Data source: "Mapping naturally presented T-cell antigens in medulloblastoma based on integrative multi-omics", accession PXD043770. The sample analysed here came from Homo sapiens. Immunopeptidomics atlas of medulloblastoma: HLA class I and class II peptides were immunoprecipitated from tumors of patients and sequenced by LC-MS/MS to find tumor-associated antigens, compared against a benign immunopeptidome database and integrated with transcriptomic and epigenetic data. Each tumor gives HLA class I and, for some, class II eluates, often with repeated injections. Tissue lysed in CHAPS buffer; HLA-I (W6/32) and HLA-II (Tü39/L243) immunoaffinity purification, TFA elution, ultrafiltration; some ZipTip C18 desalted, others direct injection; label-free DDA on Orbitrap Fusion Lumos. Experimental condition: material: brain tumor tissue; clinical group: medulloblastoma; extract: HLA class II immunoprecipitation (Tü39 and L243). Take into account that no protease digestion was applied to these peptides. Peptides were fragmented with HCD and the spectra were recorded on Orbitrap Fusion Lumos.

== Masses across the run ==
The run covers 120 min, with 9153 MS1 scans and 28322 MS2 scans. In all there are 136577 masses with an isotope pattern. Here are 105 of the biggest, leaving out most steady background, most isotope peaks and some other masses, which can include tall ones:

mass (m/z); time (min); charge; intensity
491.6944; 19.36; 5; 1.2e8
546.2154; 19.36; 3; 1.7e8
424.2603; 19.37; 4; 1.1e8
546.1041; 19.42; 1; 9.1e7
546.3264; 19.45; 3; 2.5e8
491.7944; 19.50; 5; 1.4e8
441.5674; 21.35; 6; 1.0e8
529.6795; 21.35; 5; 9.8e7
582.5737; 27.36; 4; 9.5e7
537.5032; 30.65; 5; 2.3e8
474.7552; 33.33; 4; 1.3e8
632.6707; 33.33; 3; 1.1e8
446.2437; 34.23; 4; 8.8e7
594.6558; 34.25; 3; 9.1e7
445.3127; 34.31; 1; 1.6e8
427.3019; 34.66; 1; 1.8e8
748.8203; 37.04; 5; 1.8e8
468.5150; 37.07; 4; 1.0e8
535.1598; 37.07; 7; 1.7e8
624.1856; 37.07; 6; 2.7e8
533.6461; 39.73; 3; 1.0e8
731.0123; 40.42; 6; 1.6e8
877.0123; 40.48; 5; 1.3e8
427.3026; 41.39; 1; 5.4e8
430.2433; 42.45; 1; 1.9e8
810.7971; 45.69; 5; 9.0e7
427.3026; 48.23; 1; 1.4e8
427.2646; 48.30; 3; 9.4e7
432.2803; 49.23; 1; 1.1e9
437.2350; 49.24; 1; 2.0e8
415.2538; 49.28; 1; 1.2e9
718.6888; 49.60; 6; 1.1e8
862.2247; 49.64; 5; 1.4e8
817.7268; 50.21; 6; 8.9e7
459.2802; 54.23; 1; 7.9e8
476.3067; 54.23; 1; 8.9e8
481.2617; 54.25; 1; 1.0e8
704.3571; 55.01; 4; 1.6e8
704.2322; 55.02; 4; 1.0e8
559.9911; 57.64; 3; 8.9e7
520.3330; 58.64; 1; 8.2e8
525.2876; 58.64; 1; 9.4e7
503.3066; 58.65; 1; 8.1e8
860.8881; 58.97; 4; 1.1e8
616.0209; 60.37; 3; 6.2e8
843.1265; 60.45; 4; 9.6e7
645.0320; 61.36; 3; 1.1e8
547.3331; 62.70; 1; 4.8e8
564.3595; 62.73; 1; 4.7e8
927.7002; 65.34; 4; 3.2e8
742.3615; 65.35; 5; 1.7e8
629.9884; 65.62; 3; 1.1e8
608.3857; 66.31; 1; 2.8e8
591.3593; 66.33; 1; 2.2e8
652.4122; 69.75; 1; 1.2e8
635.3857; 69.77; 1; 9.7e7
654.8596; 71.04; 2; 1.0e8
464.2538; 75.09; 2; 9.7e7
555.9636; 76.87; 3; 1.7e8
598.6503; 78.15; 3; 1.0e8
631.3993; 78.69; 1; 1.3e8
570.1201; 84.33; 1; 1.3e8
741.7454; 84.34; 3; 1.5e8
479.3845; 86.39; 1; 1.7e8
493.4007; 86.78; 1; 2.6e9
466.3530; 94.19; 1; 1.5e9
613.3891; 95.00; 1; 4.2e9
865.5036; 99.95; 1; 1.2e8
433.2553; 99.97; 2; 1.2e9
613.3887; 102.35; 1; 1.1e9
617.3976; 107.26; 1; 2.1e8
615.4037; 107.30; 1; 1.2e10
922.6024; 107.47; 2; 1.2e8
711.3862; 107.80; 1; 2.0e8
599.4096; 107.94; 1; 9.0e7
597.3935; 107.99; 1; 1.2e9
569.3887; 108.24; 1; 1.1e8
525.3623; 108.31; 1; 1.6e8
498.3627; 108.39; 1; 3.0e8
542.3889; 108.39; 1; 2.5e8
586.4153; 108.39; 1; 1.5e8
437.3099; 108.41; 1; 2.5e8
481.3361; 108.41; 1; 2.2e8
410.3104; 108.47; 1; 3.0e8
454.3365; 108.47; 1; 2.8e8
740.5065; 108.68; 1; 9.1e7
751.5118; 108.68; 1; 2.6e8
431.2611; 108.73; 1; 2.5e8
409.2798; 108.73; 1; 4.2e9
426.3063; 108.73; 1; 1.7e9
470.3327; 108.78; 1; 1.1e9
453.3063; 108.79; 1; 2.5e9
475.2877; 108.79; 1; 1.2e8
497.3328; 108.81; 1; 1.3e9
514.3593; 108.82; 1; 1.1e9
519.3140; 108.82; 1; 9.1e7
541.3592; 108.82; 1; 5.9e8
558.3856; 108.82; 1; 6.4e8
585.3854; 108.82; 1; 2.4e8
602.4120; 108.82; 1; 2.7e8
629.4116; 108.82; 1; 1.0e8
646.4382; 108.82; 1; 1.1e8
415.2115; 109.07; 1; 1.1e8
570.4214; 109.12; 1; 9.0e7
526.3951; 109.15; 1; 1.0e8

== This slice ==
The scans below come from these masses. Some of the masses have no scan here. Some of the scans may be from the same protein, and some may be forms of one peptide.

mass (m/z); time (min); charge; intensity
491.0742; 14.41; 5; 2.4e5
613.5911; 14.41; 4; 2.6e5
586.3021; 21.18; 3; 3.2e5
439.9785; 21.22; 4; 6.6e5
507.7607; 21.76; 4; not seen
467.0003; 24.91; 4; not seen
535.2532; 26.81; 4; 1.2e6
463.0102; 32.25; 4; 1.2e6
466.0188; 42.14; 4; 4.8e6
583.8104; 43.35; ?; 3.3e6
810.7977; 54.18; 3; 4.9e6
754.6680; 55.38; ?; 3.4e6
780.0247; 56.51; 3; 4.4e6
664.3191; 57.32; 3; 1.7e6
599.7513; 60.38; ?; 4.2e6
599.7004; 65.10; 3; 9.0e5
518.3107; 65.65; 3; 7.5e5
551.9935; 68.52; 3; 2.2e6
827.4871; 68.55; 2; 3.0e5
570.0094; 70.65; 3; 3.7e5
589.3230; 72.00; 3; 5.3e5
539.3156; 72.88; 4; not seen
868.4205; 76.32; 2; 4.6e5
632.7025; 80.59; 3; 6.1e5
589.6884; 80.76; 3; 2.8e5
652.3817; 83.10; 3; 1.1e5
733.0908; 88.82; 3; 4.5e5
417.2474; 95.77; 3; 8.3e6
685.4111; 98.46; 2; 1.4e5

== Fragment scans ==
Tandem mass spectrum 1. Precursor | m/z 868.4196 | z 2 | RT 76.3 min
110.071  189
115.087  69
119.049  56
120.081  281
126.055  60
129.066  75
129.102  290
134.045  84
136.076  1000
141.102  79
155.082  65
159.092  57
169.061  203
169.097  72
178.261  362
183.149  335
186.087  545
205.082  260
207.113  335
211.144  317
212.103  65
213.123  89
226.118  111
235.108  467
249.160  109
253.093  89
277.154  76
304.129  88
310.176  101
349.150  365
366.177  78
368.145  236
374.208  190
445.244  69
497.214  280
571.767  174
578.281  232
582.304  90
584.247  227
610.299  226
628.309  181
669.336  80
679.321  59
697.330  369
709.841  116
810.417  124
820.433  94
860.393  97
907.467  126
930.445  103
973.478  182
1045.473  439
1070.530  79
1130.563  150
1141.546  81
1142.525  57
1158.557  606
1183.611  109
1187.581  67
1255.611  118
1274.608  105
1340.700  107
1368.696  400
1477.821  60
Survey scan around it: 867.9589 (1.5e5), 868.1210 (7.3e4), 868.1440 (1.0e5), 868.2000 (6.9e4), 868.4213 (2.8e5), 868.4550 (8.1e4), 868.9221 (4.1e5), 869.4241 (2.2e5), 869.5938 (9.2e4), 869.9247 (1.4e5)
Likeliest peptide: GQYISPFHDIPIYAD
Estimated probability: 99%
Competing matches: none in contention
From: Inorganic pyrophosphatase (PPA1, Q15181)
Assignments: y1 at 134.045 | y2 at 205.082 | y3 at 368.145 | y5 at 578.281 | y10 at 1187.581 | y11 at 1274.608 | b2 at 186.087 | b3 at 349.150 | b8 at 930.445 | b9 at 1045.473 | b10 at 1158.557 | b11 at 1255.611 | b11++ at 628.309 | b12 at 1368.696 | b2-NH3 at 169.061 | a10 at 1130.563 | a12 at 1340.700 | internal IP-CO at 183.149 | internal YA-CO at 207.113 | internal IP at 211.144 | internal YA at 235.108 | internal YI-CO at 249.160 | internal HD at 253.093 | internal YI at 277.154 | internal HDI at 366.177 | internal PIY at 374.208 | internal ISPF at 445.244 | internal PFHD at 497.214 | internal PFHDI at 610.299 | Imm-H at 110.071 | Imm-F at 120.081 | Imm-Y at 136.076

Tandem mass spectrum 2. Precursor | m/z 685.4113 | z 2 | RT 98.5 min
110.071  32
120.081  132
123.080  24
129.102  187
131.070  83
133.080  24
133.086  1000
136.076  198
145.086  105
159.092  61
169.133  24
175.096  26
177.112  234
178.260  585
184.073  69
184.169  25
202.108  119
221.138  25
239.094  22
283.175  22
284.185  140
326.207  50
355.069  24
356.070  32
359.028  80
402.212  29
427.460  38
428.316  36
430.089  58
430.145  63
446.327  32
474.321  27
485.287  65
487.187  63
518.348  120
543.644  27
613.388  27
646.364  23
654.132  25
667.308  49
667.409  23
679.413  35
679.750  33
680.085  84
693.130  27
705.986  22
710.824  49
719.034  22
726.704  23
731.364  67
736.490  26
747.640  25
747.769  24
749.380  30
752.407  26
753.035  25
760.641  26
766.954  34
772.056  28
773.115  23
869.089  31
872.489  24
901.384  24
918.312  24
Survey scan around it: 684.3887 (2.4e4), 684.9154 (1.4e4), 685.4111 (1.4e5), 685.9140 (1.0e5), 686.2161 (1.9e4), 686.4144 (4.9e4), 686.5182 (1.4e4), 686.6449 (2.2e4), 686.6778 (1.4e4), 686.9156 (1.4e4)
Likeliest peptide: unassigned

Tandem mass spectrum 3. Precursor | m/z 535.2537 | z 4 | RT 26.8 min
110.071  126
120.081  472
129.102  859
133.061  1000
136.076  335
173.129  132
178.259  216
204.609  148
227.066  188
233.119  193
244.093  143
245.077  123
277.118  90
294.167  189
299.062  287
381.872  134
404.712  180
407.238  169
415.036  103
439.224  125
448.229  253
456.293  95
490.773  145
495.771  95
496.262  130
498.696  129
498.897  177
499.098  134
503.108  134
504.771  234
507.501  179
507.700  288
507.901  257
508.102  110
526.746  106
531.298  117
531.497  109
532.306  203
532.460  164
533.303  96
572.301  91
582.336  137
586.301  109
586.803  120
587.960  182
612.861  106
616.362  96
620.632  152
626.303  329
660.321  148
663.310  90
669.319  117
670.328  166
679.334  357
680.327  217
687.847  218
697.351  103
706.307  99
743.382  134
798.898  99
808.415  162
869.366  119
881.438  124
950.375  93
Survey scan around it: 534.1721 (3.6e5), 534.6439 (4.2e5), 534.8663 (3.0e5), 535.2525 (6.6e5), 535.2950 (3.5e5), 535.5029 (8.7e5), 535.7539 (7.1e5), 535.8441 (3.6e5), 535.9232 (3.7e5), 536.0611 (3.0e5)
Likeliest peptide: RHNGTGGKSIYGEKFEDEN
Estimated probability: 99%
Competing matches: none in contention
From: Peptidyl-prolyl cis-trans isomerase A (PPIA, P62937)
Assignments: y1 at 133.061 | b2 at 294.167 | b3++ at 204.609 | b4++ at 233.119 | b7 at 680.327 | b8 at 808.415 | b8++ at 404.712 | b9++ at 448.229 | b10++ at 504.771 | b11++ at 586.301 | b13++ at 679.334 | b14++ at 743.382 | b16++ at 881.438 | b16+++ at 587.960 | b17+++ at 626.303 | b18+++ at 669.319 | y2-H2O at 244.093 | y2-NH3 at 245.077 | y8-NH3 at 950.375 | b9-H2O++ at 439.224 | b10-NH3++ at 496.262 | b13-H2O++ at 670.328 | internal FE at 277.118 | Imm-H at 110.071 | Imm-F at 120.081 | Imm-Y at 136.076 | b11++ isotope at 586.803

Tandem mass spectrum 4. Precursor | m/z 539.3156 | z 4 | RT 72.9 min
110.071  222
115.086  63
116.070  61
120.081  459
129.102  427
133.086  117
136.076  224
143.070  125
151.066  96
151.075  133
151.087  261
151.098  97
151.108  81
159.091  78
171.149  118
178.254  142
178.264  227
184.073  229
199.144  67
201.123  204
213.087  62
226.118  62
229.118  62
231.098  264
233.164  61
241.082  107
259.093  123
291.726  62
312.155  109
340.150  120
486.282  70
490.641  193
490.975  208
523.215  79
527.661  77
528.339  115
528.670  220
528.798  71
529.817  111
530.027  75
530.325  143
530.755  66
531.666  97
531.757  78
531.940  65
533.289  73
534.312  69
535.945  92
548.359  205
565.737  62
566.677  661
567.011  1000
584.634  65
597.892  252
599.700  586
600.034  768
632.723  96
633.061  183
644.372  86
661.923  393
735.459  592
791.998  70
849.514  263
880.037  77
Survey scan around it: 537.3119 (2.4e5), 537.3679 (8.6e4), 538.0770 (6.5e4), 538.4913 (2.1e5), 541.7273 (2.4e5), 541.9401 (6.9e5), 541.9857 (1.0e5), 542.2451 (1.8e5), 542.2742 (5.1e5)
Likeliest peptide: EEVVDIFQVVKALRKARPG
Estimated probability: 90%
Competing matches: none in contention
From: Receptor-type tyrosine-protein phosphatase C (PTPRC, P08575)
Assignments: y10++ at 548.359 | y11++ at 597.892 | y12++ at 661.923 | y13++ at 735.459 | y13+++ at 490.641 | y14++ at 791.998 | y14+++ at 528.339 | y15++ at 849.514 | y15+++ at 566.677 | y16+++ at 599.700 | y17+++ at 632.723 | b2 at 259.093 | b2-H2O at 241.082 | b3-H2O at 340.150 | a2 at 231.098 | Imm-F at 120.081 | y13+++ isotope at 490.975 | y14+++ isotope at 528.670 | y15+++ isotope at 567.011 | y16+++ isotope at 600.034 | y17+++ isotope at 633.061

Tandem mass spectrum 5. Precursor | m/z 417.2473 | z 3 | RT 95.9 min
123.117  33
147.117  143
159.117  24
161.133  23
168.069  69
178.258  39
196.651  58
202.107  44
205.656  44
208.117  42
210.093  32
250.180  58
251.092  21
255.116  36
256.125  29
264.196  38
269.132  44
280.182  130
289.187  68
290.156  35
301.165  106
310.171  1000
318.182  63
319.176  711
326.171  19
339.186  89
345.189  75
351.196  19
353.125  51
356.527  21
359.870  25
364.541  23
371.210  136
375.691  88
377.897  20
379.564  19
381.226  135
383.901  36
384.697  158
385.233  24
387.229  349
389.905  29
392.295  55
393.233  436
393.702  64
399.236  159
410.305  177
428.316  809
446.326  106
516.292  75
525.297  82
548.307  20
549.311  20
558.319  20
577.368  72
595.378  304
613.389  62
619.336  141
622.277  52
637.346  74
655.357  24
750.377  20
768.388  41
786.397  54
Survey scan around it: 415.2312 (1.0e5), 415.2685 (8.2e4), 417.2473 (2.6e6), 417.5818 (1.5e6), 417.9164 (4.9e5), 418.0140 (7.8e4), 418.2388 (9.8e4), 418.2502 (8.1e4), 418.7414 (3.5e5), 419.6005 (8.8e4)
Likeliest peptide: no confident match

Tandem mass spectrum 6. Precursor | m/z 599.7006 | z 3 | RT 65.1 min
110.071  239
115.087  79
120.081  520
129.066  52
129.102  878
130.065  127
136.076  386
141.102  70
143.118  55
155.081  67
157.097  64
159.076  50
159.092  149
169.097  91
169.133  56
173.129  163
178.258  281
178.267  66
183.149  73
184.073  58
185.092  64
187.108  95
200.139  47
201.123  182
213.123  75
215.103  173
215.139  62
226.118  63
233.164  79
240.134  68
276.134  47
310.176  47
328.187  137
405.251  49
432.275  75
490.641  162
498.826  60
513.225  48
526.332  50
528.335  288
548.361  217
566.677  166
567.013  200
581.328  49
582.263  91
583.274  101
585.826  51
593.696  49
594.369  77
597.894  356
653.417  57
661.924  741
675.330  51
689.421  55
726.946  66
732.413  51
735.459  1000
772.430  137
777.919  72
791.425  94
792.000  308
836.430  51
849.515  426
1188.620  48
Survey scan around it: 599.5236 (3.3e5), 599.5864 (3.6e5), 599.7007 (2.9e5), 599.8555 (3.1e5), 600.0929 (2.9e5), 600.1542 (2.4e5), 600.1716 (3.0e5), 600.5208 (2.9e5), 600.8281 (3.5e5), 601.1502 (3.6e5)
Relative to scan 4, this peptide measures about 357.15 Da lighter. Recurring here: that scan's y11++, y12++, y13++, y13+++, y14++, y14+++, y15++ and y15+++.
Likeliest peptide: VDIFQVVKALRKARPG
Estimated probability: 99%
Competing matches: none in contention
From: Receptor-type tyrosine-protein phosphatase C (PTPRC, P08575)
Assignments: y9++ at 498.826 | y10++ at 548.361 | y11++ at 597.894 | y12++ at 661.924 | y13++ at 735.459 | y13+++ at 490.641 | y14++ at 792.000 | y14+++ at 528.335 | y15++ at 849.515 | y15+++ at 566.677 | b2 at 215.103 | b3 at 328.187 | y2-H2O at 155.081 | y12-NH3++ at 653.417 | y13-NH3++ at 726.946 | b3-H2O at 310.176 | a2 at 187.108 | prec-H2O+++ at 593.696 | internal KA at 200.139 | internal FQ at 276.134 | Imm-F at 120.081 | y15+++ isotope at 567.013

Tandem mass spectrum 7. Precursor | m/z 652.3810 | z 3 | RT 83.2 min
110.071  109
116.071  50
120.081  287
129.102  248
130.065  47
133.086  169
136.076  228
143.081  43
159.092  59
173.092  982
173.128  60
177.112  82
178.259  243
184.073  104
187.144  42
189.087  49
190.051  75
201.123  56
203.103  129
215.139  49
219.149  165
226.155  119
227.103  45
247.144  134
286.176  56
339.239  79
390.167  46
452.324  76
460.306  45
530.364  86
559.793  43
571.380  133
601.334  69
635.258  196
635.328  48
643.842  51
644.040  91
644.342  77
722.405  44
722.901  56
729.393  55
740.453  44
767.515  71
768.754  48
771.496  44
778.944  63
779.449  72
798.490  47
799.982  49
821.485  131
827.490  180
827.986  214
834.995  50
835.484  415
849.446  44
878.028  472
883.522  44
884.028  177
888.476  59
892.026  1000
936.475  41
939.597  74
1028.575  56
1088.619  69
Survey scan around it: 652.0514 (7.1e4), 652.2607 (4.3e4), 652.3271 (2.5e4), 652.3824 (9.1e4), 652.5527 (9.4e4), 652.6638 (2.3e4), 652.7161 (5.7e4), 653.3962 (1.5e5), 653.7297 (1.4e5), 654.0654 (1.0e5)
Likeliest peptide: STITSREIQTAVRLLLPG
Estimated probability: 99%
Competing matches: none in contention
From: Histone H2B type 1-C/E/F/G/I (H2BC4, P62807) (or a close relative)
Assignments: y2 at 173.092 | y3 at 286.176 | y7 at 767.515 | y9 at 939.597 | y15++ at 827.490 | y16++ at 884.028 | b2 at 189.087 | b8 at 888.476 | b12++ at 644.342 | b13++ at 722.405 | b14++ at 778.944 | b15++ at 835.484 | b16++ at 892.026 | b16-NH3++ at 883.522 | b13++ isotope at 722.901 | b14++ isotope at 779.449 | y15++ isotope at 827.986

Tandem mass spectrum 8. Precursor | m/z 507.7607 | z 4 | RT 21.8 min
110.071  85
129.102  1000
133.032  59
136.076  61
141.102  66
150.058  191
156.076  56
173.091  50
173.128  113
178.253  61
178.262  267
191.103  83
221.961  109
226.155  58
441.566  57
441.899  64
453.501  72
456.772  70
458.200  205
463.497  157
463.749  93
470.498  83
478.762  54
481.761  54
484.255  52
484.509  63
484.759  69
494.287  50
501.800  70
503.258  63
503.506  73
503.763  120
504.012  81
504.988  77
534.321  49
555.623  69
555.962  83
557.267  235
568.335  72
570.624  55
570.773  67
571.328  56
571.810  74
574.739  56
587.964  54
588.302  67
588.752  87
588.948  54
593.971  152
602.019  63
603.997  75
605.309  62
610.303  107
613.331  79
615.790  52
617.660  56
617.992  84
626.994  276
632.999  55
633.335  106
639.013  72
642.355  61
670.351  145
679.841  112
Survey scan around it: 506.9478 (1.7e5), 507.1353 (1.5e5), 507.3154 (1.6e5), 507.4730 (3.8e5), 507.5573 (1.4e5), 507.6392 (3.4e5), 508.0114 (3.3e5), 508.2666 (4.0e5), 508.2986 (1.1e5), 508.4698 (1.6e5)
Likeliest peptide: RDGEVIKESKQEHKDVM
Estimated probability: 99%
Competing matches: none in contention
From: Glial fibrillary acidic protein (GFAP, P14136)
Assignments: y1 at 150.058 | y10++ at 615.790 | y11++ at 679.841 | b4 at 458.200 | b5 at 557.267 | b6 at 670.351 | b10++ at 571.810 | b14+++ at 555.623 | b15+++ at 593.971 | b16+++ at 626.994 | b3-H2O++ at 156.076 | a6 at 642.355 | prec-H2O++++ at 503.258 | prec-NH3++++ at 503.506 | Imm-H at 110.071 | b14+++ isotope at 555.962

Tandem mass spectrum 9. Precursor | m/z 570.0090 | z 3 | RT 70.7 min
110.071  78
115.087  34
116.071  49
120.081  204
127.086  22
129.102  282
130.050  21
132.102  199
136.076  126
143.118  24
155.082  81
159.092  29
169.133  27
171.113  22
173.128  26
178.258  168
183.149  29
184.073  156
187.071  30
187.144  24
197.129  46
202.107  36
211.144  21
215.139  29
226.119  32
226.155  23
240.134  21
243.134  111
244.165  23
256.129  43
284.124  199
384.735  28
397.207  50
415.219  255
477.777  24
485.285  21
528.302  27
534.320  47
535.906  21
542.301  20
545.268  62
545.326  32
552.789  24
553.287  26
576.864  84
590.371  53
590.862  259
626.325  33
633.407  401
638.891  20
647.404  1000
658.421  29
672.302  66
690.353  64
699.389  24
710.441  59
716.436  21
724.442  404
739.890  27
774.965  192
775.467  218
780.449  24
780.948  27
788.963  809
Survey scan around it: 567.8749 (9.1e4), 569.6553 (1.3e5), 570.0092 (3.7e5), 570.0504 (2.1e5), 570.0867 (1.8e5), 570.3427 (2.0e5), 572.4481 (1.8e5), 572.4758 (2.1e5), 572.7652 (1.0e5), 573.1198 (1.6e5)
Likeliest peptide: REIQTAVRLLLPGEL
Estimated probability: 98%
Competing matches: none in contention
From: Histone H2B type 1-C/E/F/G/I (H2BC4, P62807) (or a close relative)
Assignments: y1 at 132.102 | y4 at 415.219 | y5 at 528.302 | b8++ at 477.777 | b9++ at 534.320 | b10++ at 590.862 | b11++ at 647.404 | b13++ at 724.442 | b14++ at 788.963 | y2-H2O at 243.134 | y4-H2O at 397.207 | b11-NH3++ at 638.891 | internal PG-CO at 127.086 | internal AV-CO at 143.118 | internal PG at 155.082 | internal AV at 171.113 | internal LP-CO at 183.149 | internal GE at 187.071 | internal LP at 211.144 | internal PGE at 284.124

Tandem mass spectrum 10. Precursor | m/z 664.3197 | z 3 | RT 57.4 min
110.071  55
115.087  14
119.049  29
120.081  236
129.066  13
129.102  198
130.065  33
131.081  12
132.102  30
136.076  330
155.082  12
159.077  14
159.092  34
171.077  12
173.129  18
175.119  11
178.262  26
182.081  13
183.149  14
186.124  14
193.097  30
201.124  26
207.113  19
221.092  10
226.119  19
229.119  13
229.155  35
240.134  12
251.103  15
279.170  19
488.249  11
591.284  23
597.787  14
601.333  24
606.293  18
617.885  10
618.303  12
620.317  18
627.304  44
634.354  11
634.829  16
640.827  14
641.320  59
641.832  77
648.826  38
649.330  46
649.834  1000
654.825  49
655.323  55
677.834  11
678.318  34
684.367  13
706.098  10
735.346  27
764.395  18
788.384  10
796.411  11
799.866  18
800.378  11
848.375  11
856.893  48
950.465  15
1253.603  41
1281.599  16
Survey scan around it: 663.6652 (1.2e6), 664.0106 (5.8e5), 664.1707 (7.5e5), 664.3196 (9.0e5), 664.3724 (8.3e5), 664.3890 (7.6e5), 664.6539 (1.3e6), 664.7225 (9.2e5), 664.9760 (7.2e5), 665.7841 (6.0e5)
Likeliest peptide: GTGGKSIYGEKFEDENFI
Estimated probability: 99%
Competing matches: none in contention
From: Peptidyl-prolyl cis-trans isomerase A (PPIA, P62937)
Assignments: y1 at 132.102 | y2 at 279.170 | b2 at 159.077 | b6 at 488.249 | b7 at 601.333 | b8 at 764.395 | b10 at 950.465 | b13++ at 677.834 | b14++ at 735.346 | b15++ at 799.866 | b16++ at 856.893 | b16-NH3++ at 848.375 | a2 at 131.081 | Imm-F at 120.081 | Imm-Y at 136.076

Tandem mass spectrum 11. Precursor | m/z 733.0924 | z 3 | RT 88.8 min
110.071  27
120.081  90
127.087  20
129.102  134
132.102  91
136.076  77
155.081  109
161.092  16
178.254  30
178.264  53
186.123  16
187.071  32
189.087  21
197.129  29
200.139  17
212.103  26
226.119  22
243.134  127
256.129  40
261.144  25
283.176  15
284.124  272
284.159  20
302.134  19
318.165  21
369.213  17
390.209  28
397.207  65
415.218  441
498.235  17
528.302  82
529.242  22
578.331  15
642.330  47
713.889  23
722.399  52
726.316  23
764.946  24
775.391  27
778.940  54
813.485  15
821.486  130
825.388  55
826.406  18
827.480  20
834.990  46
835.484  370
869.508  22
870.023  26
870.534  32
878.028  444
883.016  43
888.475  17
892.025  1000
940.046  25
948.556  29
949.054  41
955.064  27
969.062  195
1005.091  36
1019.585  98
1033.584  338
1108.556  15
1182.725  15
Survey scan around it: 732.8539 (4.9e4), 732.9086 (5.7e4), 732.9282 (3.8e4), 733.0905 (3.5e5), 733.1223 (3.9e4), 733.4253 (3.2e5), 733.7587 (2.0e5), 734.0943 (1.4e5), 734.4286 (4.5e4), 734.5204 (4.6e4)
Relative to scan 7, the neutral mass is about 242.13 Da heavier. Shared peaks include scan 7's b2, b8, b13++, b14++, b15++ and b16++. Moved by the same mass, divided by the ion's charge: scan 7's y2 to 415.218 (y4 here), y3 to 528.302 (y5 here), y15++ to 948.556 (y17++ here), y16++ to 1005.091 (y18++ here).
Likeliest peptide: STITSREIQTAVRLLLPGEL
Estimated probability: 99%
Competing matches: none in contention
From: Histone H2B type 1-C/E/F/G/I (H2BC4, P62807) (or a close relative)
Assignments: y1 at 132.102 | y2 at 261.144 | y3 at 318.165 | y4 at 415.218 | y5 at 528.302 | y17++ at 948.556 | y18++ at 1005.091 | b2 at 189.087 | b7 at 775.391 | b8 at 888.475 | b13++ at 722.399 | b14++ at 778.940 | b15++ at 835.484 | b16++ at 892.025 | b18++ at 969.062 | b19++ at 1033.584 | y2-H2O at 243.134 | y4-H2O at 397.207 | b3-H2O at 284.159 | b13-NH3++ at 713.889 | b16-H2O++ at 883.016 | a2 at 161.092 | internal PG-CO at 127.087 | internal PG at 155.081 | internal GE at 187.071 | internal PGE at 284.124 | y17++ isotope at 949.054

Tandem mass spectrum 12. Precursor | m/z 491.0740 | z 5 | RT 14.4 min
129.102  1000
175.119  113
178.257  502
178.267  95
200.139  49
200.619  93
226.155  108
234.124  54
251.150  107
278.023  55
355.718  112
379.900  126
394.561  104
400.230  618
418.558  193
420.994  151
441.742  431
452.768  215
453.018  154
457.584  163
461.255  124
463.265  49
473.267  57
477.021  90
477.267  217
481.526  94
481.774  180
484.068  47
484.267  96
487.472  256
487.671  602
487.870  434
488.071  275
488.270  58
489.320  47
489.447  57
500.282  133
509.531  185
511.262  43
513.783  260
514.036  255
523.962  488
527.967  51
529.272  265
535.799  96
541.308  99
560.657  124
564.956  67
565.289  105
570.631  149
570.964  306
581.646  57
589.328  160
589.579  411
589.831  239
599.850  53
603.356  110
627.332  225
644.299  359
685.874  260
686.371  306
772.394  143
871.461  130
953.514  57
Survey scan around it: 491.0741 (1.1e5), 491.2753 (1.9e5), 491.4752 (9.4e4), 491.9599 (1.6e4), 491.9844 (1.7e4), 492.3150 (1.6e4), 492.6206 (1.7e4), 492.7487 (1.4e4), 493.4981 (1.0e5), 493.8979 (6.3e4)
Likeliest peptide: PKRKAEGDAKGDKAKVKDEPQR
Estimated probability: 99%
Competing matches: none in contention
From: Non-histone chromosomal protein HMG-17 (HMGN2, P05204)
Assignments: y1 at 175.119 | y3 at 400.230 | y3++ at 200.619 | y4 at 529.272 | y5 at 644.299 | y6 at 772.394 | y7 at 871.461 | y8++ at 500.282 | y9++ at 535.799 | y10++ at 599.850 | y12++ at 685.874 | y12+++ at 457.584 | y14+++ at 523.962 | b2 at 226.155 | b6++ at 355.718 | b8++ at 441.742 | b9 at 953.514 | b10++ at 541.308 | b12++ at 627.332 | b12+++ at 418.558 | b13+++ at 461.255 | b16+++ at 560.657 | b17+++ at 603.356 | y4-H2O at 511.262 | prec-H2O^5 at 487.472 | prec-NH3^5 at 487.671 | internal KA at 200.139 | prec-NH3^5 isotope at 487.870 | prec-NH3^5 2nd isotope at 488.071 | prec-NH3^5 3rd isotope at 488.270 | y12++ isotope at 686.371

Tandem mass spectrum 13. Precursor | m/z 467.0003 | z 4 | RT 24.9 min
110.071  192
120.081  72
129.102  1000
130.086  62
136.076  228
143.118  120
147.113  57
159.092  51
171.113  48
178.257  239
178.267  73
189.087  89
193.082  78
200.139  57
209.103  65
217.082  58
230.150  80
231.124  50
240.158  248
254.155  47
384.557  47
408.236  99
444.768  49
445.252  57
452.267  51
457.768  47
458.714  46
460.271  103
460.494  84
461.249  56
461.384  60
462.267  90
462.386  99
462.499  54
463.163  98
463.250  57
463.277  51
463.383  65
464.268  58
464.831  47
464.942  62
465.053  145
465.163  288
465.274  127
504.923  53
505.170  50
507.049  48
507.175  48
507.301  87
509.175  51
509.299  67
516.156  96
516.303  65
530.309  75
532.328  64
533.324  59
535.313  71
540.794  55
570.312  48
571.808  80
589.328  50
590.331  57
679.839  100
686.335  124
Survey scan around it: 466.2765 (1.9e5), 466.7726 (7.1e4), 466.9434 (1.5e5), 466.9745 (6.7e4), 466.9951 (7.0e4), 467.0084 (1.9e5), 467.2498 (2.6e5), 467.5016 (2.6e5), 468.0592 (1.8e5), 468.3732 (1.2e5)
Likeliest peptide: AKHAVSEGTKAVTKYTSS
Estimated probability: 90%
Competing matches: none in contention
From: Histone H2B type 1-C/E/F/G/I (H2BC4, P62807) (or a close relative)
Assignments: y2 at 193.082 | y6 at 686.335 | y11++ at 571.808 | y13++ at 679.839 | b2 at 200.139 | b4 at 408.236 | b5 at 507.301 | b5++ at 254.155 | b11++ at 540.794 | b12++ at 590.331 | prec-H2O++++ at 462.499 | Imm-H at 110.071 | Imm-Y at 136.076

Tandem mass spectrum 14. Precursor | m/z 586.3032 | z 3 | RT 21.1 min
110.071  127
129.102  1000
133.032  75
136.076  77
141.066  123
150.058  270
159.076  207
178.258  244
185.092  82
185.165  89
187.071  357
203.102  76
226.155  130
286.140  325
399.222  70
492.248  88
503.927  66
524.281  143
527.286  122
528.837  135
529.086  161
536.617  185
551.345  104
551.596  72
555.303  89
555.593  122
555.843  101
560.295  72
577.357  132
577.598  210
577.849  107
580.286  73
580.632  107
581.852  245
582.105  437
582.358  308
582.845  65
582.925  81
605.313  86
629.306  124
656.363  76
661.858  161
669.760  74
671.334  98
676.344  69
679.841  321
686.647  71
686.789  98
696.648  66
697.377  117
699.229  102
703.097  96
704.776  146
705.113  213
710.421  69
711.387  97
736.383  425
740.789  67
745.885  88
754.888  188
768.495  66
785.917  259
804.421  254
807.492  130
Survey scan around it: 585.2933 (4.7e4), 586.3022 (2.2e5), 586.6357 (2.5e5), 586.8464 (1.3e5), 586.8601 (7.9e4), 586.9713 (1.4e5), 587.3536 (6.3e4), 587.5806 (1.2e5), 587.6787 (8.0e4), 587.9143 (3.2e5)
Compared with scan 8, this peptide measures about 271.13 Da lighter. The peaks in common include scan 8's y1 and y11++. Shifted by that mass: scan 8's b4 to 187.071 (b2 here), b5 to 286.140 (b3 here), b6 to 399.222 (b4 here).
Likeliest peptide: GEVIKESKQEHKDVM
Estimated probability: 99%
Competing matches: none in contention
From: Glial fibrillary acidic protein (GFAP, P14136)
Assignments: y1 at 150.058 | y4 at 492.248 | y5 at 629.306 | y11++ at 679.841 | y12++ at 736.383 | y13++ at 785.917 | y13+++ at 524.281 | b2 at 187.071 | b3 at 286.140 | b4 at 399.222 | b6 at 656.363 | b12++ at 697.377 | b13++ at 754.888 | b14++ at 804.421 | y11-NH3++ at 671.334 | b13-H2O++ at 745.885 | a2 at 159.076 | prec-NH3+++ at 580.632 | Imm-H at 110.071

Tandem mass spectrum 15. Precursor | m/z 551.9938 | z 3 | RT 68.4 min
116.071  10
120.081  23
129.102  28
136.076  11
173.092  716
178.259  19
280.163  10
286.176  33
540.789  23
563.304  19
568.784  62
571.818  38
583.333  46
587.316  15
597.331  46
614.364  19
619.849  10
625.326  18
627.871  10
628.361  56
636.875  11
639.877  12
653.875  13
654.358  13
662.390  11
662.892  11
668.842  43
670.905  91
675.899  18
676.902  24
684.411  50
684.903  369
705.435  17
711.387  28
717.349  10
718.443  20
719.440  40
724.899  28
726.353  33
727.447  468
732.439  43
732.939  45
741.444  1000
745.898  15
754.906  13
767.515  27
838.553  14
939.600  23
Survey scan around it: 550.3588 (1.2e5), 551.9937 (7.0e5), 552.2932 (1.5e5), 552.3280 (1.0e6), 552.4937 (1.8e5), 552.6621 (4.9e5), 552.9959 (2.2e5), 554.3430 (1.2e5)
Relative to scan 7, the neutral mass is about 301.16 Da lighter. The peaks in common include that scan's y2, y3, y7 and y9. Moved by the same mass, divided by the ion's charge: that scan's b8 to 587.316 (b5 here), b13++ to 571.818 (b10++ here), b14++ to 628.361 (b11++ here), b15++ to 684.903 (b12++ here), b16++ to 741.444 (b13++ here).
Likeliest peptide: TSREIQTAVRLLLPG
Estimated probability: 99%
Competing matches: none in contention
From: Histone H2B type 1-C/E/F/G/I (H2BC4, P62807) (or a close relative)
Assignments: y2 at 173.092 | y3 at 286.176 | y7 at 767.515 | y8 at 838.553 | y9 at 939.600 | b5 at 587.316 | b10++ at 571.818 | b11++ at 628.361 | b12++ at 684.903 | b13++ at 741.444 | b10-NH3++ at 563.304 | b11-NH3++ at 619.849 | b12-H2O++ at 675.899 | b13-H2O++ at 732.439 | b13-H2O++ isotope at 732.939

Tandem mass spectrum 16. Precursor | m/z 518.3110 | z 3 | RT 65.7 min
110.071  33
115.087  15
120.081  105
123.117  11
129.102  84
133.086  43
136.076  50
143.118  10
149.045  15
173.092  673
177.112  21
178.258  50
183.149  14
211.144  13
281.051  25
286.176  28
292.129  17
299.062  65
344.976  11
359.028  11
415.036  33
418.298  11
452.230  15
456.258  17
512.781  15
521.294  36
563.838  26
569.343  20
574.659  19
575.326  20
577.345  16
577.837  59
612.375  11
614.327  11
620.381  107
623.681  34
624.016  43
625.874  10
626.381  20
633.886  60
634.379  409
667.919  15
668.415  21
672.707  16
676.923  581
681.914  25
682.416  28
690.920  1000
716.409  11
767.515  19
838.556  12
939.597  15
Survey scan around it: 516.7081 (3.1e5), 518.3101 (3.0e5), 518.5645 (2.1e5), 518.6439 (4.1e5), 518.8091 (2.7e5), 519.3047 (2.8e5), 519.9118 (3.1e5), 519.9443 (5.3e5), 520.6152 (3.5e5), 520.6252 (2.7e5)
Against scan 15, the neutral mass is about 101.05 Da lighter. Recurring here: that scan's y2, y3, y7, y8 and y9. Moved by the same mass, divided by the ion's charge: scan 15's b10++ to 521.294 (b9++ here), b11++ to 577.837 (b10++ here), b12++ to 634.379 (b11++ here), b13++ to 690.920 (b12++ here).
Likeliest peptide: SREIQTAVRLLLPG
Estimated probability: 99%
Competing matches: none in contention
From: Histone H2B type 1-C/E/F/G/I (H2BC4, P62807) (or a close relative)
Assignments: y2 at 173.092 | y3 at 286.176 | y7 at 767.515 | y8 at 838.556 | y9 at 939.597 | b5 at 614.327 | b9++ at 521.294 | b10++ at 577.837 | b11++ at 634.379 | b12++ at 690.920 | b9-NH3++ at 512.781 | b12-H2O++ at 681.914 | internal LP-CO at 183.149 | internal LP at 211.144 | b12-H2O++ isotope at 682.416

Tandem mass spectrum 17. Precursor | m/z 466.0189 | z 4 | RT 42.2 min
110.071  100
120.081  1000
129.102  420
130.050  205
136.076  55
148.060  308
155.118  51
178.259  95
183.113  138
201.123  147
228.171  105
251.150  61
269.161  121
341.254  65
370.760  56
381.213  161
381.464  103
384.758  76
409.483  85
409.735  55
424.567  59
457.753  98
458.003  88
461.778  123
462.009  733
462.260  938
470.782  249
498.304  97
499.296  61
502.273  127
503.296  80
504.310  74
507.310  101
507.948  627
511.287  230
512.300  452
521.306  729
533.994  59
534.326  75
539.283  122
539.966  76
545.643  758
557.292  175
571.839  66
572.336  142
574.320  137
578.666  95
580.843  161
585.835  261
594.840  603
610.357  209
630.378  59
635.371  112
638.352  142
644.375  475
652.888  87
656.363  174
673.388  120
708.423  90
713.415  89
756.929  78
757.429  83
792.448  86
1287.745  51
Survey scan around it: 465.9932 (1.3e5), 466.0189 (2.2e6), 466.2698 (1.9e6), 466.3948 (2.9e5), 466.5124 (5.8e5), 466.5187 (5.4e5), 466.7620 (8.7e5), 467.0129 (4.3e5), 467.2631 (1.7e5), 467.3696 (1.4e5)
Likeliest peptide: EKRKIIGDTFVKIANE
Estimated probability: 75%
Competing matches: KERKIIGDTFVKIANE, 25%
The order of two neighbouring residues is in doubt.
From: GMP synthase [glutamine-hydrolyzing] (GMPS, P49915), if the peptide is right
Assignments (top candidate): y1 at 148.060 | y5 at 574.320 | y6 at 673.388 | b6++ at 384.758 | b8++ at 470.782 | b9++ at 521.306 | b10++ at 594.840 | b11 at 1287.745 | b11++ at 644.375 | b12++ at 708.423 | b14+++ at 533.994 | y1-H2O at 130.050 | y5-NH3 at 557.292 | y6-NH3 at 656.363 | b8-H2O++ at 461.778 | b9-H2O++ at 512.300 | b10-H2O++ at 585.835 | b11-H2O++ at 635.371 | internal VK at 228.171 | internal VKI at 341.254 | Imm-F at 120.081 | b14+++ isotope at 534.326

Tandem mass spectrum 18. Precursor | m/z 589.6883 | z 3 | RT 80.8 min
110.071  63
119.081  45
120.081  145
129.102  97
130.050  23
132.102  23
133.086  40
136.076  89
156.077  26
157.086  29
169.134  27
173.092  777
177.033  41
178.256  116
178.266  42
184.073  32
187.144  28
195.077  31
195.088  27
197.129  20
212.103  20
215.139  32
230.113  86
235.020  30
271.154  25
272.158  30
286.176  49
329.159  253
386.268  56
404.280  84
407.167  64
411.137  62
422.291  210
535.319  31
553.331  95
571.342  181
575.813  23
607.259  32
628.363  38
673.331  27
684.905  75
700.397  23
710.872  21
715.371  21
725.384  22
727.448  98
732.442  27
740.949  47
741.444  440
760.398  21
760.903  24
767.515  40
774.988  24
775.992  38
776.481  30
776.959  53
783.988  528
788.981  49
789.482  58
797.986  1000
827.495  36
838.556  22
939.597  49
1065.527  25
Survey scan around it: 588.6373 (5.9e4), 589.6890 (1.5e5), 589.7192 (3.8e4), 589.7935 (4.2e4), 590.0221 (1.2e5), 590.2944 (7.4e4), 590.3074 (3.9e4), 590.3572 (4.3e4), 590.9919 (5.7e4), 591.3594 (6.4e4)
Relative to scan 15, this peptide measures about 113.08 Da heavier. The peaks in common include scan 15's y2, y3, y7, y8 and y9. Shifted by that mass, divided by the ion's charge: scan 15's b5 to 700.397 (b6 here), b10++ to 628.363 (b11++ here), b11++ to 684.905 (b12++ here), b12++ to 741.444 (b13++ here), b13++ to 797.986 (b14++ here).
Likeliest peptide: ITSREIQTAVRLLLPG
Estimated probability: 99%
Competing matches: none in contention
From: Histone H2B type 1-C/E/F/G/I (H2BC4, P62807) (or a close relative)
Assignments: y2 at 173.092 | y3 at 286.176 | y7 at 767.515 | y8 at 838.556 | y9 at 939.597 | y14++ at 776.959 | b2 at 215.139 | b6 at 700.397 | b11++ at 628.363 | b12++ at 684.905 | b13++ at 741.444 | b14++ at 797.986 | b2-H2O at 197.129 | b13-H2O++ at 732.442 | b14-H2O++ at 788.981 | a2 at 187.144 | internal QT-H2O at 212.103 | internal QT at 230.113 | internal TAV at 272.158 | b14-H2O++ isotope at 789.482

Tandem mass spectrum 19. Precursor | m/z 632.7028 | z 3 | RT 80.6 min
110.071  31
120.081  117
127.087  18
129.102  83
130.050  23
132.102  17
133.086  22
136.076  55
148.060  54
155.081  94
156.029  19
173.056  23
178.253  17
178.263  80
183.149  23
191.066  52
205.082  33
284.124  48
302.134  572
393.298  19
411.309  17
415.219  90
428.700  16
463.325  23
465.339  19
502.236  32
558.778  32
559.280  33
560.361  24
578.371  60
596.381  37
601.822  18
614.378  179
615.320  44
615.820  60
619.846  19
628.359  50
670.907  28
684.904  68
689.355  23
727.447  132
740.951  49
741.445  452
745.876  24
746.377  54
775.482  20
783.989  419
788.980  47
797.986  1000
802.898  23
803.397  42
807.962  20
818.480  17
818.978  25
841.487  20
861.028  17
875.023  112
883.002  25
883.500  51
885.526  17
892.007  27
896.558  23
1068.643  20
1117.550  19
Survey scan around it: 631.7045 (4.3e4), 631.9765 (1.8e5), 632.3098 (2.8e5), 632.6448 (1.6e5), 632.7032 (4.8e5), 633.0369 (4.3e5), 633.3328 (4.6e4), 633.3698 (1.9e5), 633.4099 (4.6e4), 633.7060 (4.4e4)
Compared with scan 18, the neutral mass is about 129.04 Da heavier. Shared peaks include that scan's b11++, b12++, b13++ and b14++. Shifted by that mass, divided by the ion's charge: that scan's y2 to 302.134 (y3 here), y3 to 415.219 (y4 here), y7 to 896.558 (y8 here), y9 to 1068.643 (y10 here), y14++ to 841.487 (y15++ here).
Likeliest peptide: ITSREIQTAVRLLLPGE
Estimated probability: 99%
Competing matches: none in contention
From: Histone H2B type 1-C/E/F/G/I (H2BC4, P62807) (or a close relative)
Assignments: y1 at 148.060 | y2 at 205.082 | y3 at 302.134 | y4 at 415.219 | y8 at 896.558 | y10 at 1068.643 | y15++ at 841.487 | y16++ at 892.007 | b11++ at 628.359 | b12++ at 684.904 | b13++ at 741.445 | b14++ at 797.986 | b16++ at 875.023 | y1-H2O at 130.050 | y3-H2O at 284.124 | y16-H2O++ at 883.002 | y16-NH3++ at 883.500 | b11-NH3++ at 619.846 | b14-H2O++ at 788.980 | internal PG-CO at 127.087 | internal PG at 155.081

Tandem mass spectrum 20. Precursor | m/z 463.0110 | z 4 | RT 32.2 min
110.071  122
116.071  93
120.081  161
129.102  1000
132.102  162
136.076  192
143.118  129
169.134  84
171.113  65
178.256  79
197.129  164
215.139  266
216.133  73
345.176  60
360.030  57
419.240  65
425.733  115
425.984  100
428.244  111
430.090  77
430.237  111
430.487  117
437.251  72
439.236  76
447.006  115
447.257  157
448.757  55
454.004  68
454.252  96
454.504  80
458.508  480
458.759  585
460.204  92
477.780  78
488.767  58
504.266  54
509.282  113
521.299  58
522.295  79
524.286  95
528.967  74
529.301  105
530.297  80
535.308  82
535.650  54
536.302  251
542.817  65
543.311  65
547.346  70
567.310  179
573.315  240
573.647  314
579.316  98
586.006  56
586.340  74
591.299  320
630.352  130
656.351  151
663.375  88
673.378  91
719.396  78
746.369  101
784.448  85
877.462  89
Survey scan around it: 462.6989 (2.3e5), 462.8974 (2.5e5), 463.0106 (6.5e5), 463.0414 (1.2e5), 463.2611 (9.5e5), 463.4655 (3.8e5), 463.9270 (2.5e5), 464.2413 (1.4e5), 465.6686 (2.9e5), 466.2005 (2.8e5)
Likeliest peptide: ELQRFKAVSAKSKEDL
Estimated probability: 99%
Competing matches: none in contention
From: Ubiquitin thioesterase OTUB1 (OTUB1, Q96FW1)
Assignments: y1 at 132.102 | y4 at 504.266 | y5 at 591.299 | y6 at 719.396 | y8 at 877.462 | y8++ at 439.236 | y9++ at 488.767 | y10++ at 524.286 | y14+++ at 536.302 | b7++ at 437.251 | b9++ at 530.297 | b12++ at 673.378 | b15+++ at 573.315 | b4-H2O at 509.282 | b5-H2O at 656.351 | b6-H2O at 784.448 | b7-H2O++ at 428.244 | b8-H2O++ at 477.780 | b9-H2O++ at 521.299 | a2 at 215.139 | prec-H2O++++ at 458.508 | prec-NH3++++ at 458.759 | internal AV-CO at 143.118 | internal AV at 171.113 | internal KS at 216.133 | internal SKE at 345.176 | internal SKED at 460.204 | Imm-F at 120.081 | b15+++ isotope at 573.647

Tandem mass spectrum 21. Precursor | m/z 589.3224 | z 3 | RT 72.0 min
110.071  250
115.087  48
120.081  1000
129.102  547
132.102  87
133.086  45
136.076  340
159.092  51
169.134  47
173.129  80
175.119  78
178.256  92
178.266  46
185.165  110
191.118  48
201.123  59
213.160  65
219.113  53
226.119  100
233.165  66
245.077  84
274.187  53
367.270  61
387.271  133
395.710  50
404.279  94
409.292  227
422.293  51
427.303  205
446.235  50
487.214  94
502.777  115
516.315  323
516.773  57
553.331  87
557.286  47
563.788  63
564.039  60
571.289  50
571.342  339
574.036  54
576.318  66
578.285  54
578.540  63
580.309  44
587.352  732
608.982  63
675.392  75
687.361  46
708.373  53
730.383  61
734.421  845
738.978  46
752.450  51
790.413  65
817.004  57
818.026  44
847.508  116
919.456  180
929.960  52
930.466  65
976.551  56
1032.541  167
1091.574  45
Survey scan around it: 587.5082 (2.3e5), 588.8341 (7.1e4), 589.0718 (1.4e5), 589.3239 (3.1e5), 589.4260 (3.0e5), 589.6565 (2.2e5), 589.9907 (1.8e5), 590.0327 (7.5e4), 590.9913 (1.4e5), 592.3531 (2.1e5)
Likeliest peptide: KSKTMVDELFAEIVR
Estimated probability: 99%
Competing matches: none in contention
From: Ras-related protein Rap-2a (RAP2A, P10114)
Assignments: y1 at 175.119 | y2 at 274.187 | y3 at 387.271 | y4 at 516.315 | y5 at 587.352 | y6 at 734.421 | y7 at 847.508 | y8 at 976.551 | y9 at 1091.574 | b5 at 576.318 | b6 at 675.392 | b7 at 790.413 | b7++ at 395.710 | b8 at 919.456 | b9 at 1032.541 | b9++ at 516.773 | internal IV-CO at 185.165 | internal FA-CO at 191.118 | internal IV at 213.160 | internal FA at 219.113 | internal DE at 245.077 | Imm-F at 120.081

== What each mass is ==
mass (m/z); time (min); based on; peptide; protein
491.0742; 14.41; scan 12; PKRKAEGDAKGDKAKVKDEPQR; HMGN2
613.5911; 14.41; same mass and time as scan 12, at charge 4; PKRKAEGDAKGDKAKVKDEPQR; HMGN2
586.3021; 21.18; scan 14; GEVIKESKQEHKDVM; GFAP
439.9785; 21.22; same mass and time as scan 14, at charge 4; GEVIKESKQEHKDVM; GFAP
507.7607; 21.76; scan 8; RDGEVIKESKQEHKDVM; GFAP
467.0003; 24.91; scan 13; AKHAVSEGTKAVTKYTSS; H2BC4 (or a close relative)
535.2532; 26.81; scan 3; RHNGTGGKSIYGEKFEDEN; PPIA
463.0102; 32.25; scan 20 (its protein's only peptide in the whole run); ELQRFKAVSAKSKEDL; OTUB1 (rests on one peptide)
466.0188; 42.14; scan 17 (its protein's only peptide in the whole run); EKRKIIGDTFVKIANE (uncertain); GMPS, if the peptide is right (rests on one peptide)
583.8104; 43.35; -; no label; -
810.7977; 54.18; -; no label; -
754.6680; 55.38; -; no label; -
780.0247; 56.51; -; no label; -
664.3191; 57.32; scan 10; GTGGKSIYGEKFEDENFI; PPIA
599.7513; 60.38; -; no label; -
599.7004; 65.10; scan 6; VDIFQVVKALRKARPG; PTPRC
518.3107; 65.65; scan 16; SREIQTAVRLLLPG; H2BC4 (or a close relative)
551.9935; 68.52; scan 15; TSREIQTAVRLLLPG; H2BC4 (or a close relative)
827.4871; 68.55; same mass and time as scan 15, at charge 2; TSREIQTAVRLLLPG; H2BC4 (or a close relative)
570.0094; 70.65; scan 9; REIQTAVRLLLPGEL; H2BC4 (or a close relative)
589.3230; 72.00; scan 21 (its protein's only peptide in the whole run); KSKTMVDELFAEIVR; RAP2A (rests on one peptide)
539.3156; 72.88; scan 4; EEVVDIFQVVKALRKARPG; PTPRC
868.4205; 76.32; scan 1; GQYISPFHDIPIYAD; PPA1
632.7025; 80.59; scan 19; ITSREIQTAVRLLLPGE; H2BC4 (or a close relative)
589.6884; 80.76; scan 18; ITSREIQTAVRLLLPG; H2BC4 (or a close relative)
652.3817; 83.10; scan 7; STITSREIQTAVRLLLPG; H2BC4 (or a close relative)
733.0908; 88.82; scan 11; STITSREIQTAVRLLLPGEL; H2BC4 (or a close relative)
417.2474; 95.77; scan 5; no label; -
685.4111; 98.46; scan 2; no label; -

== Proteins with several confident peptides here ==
- Scans 3 and 10: 2 peptides of Peptidyl-prolyl cis-trans isomerase A (PPIA, P62937). These scans cover residues 69-89 of its 165 residues.
- Scans 4 and 6: 2 peptides of Receptor-type tyrosine-protein phosphatase C (PTPRC, P08575). These scans cover residues 1192-1210 of its 1306 residues.
- Scans 7, 9, 11, 13, 15, 16, 18 and 19: 8 peptides of Histone H2B type 1-C/E/F/G/I (H2BC4, P62807). These scans cover residues 88-125 of its 126 residues. Each could also come from a close relative.
- Scans 8 and 14: 2 peptides of Glial fibrillary acidic protein (GFAP, P14136). These scans cover residues 416-432 of its 432 residues.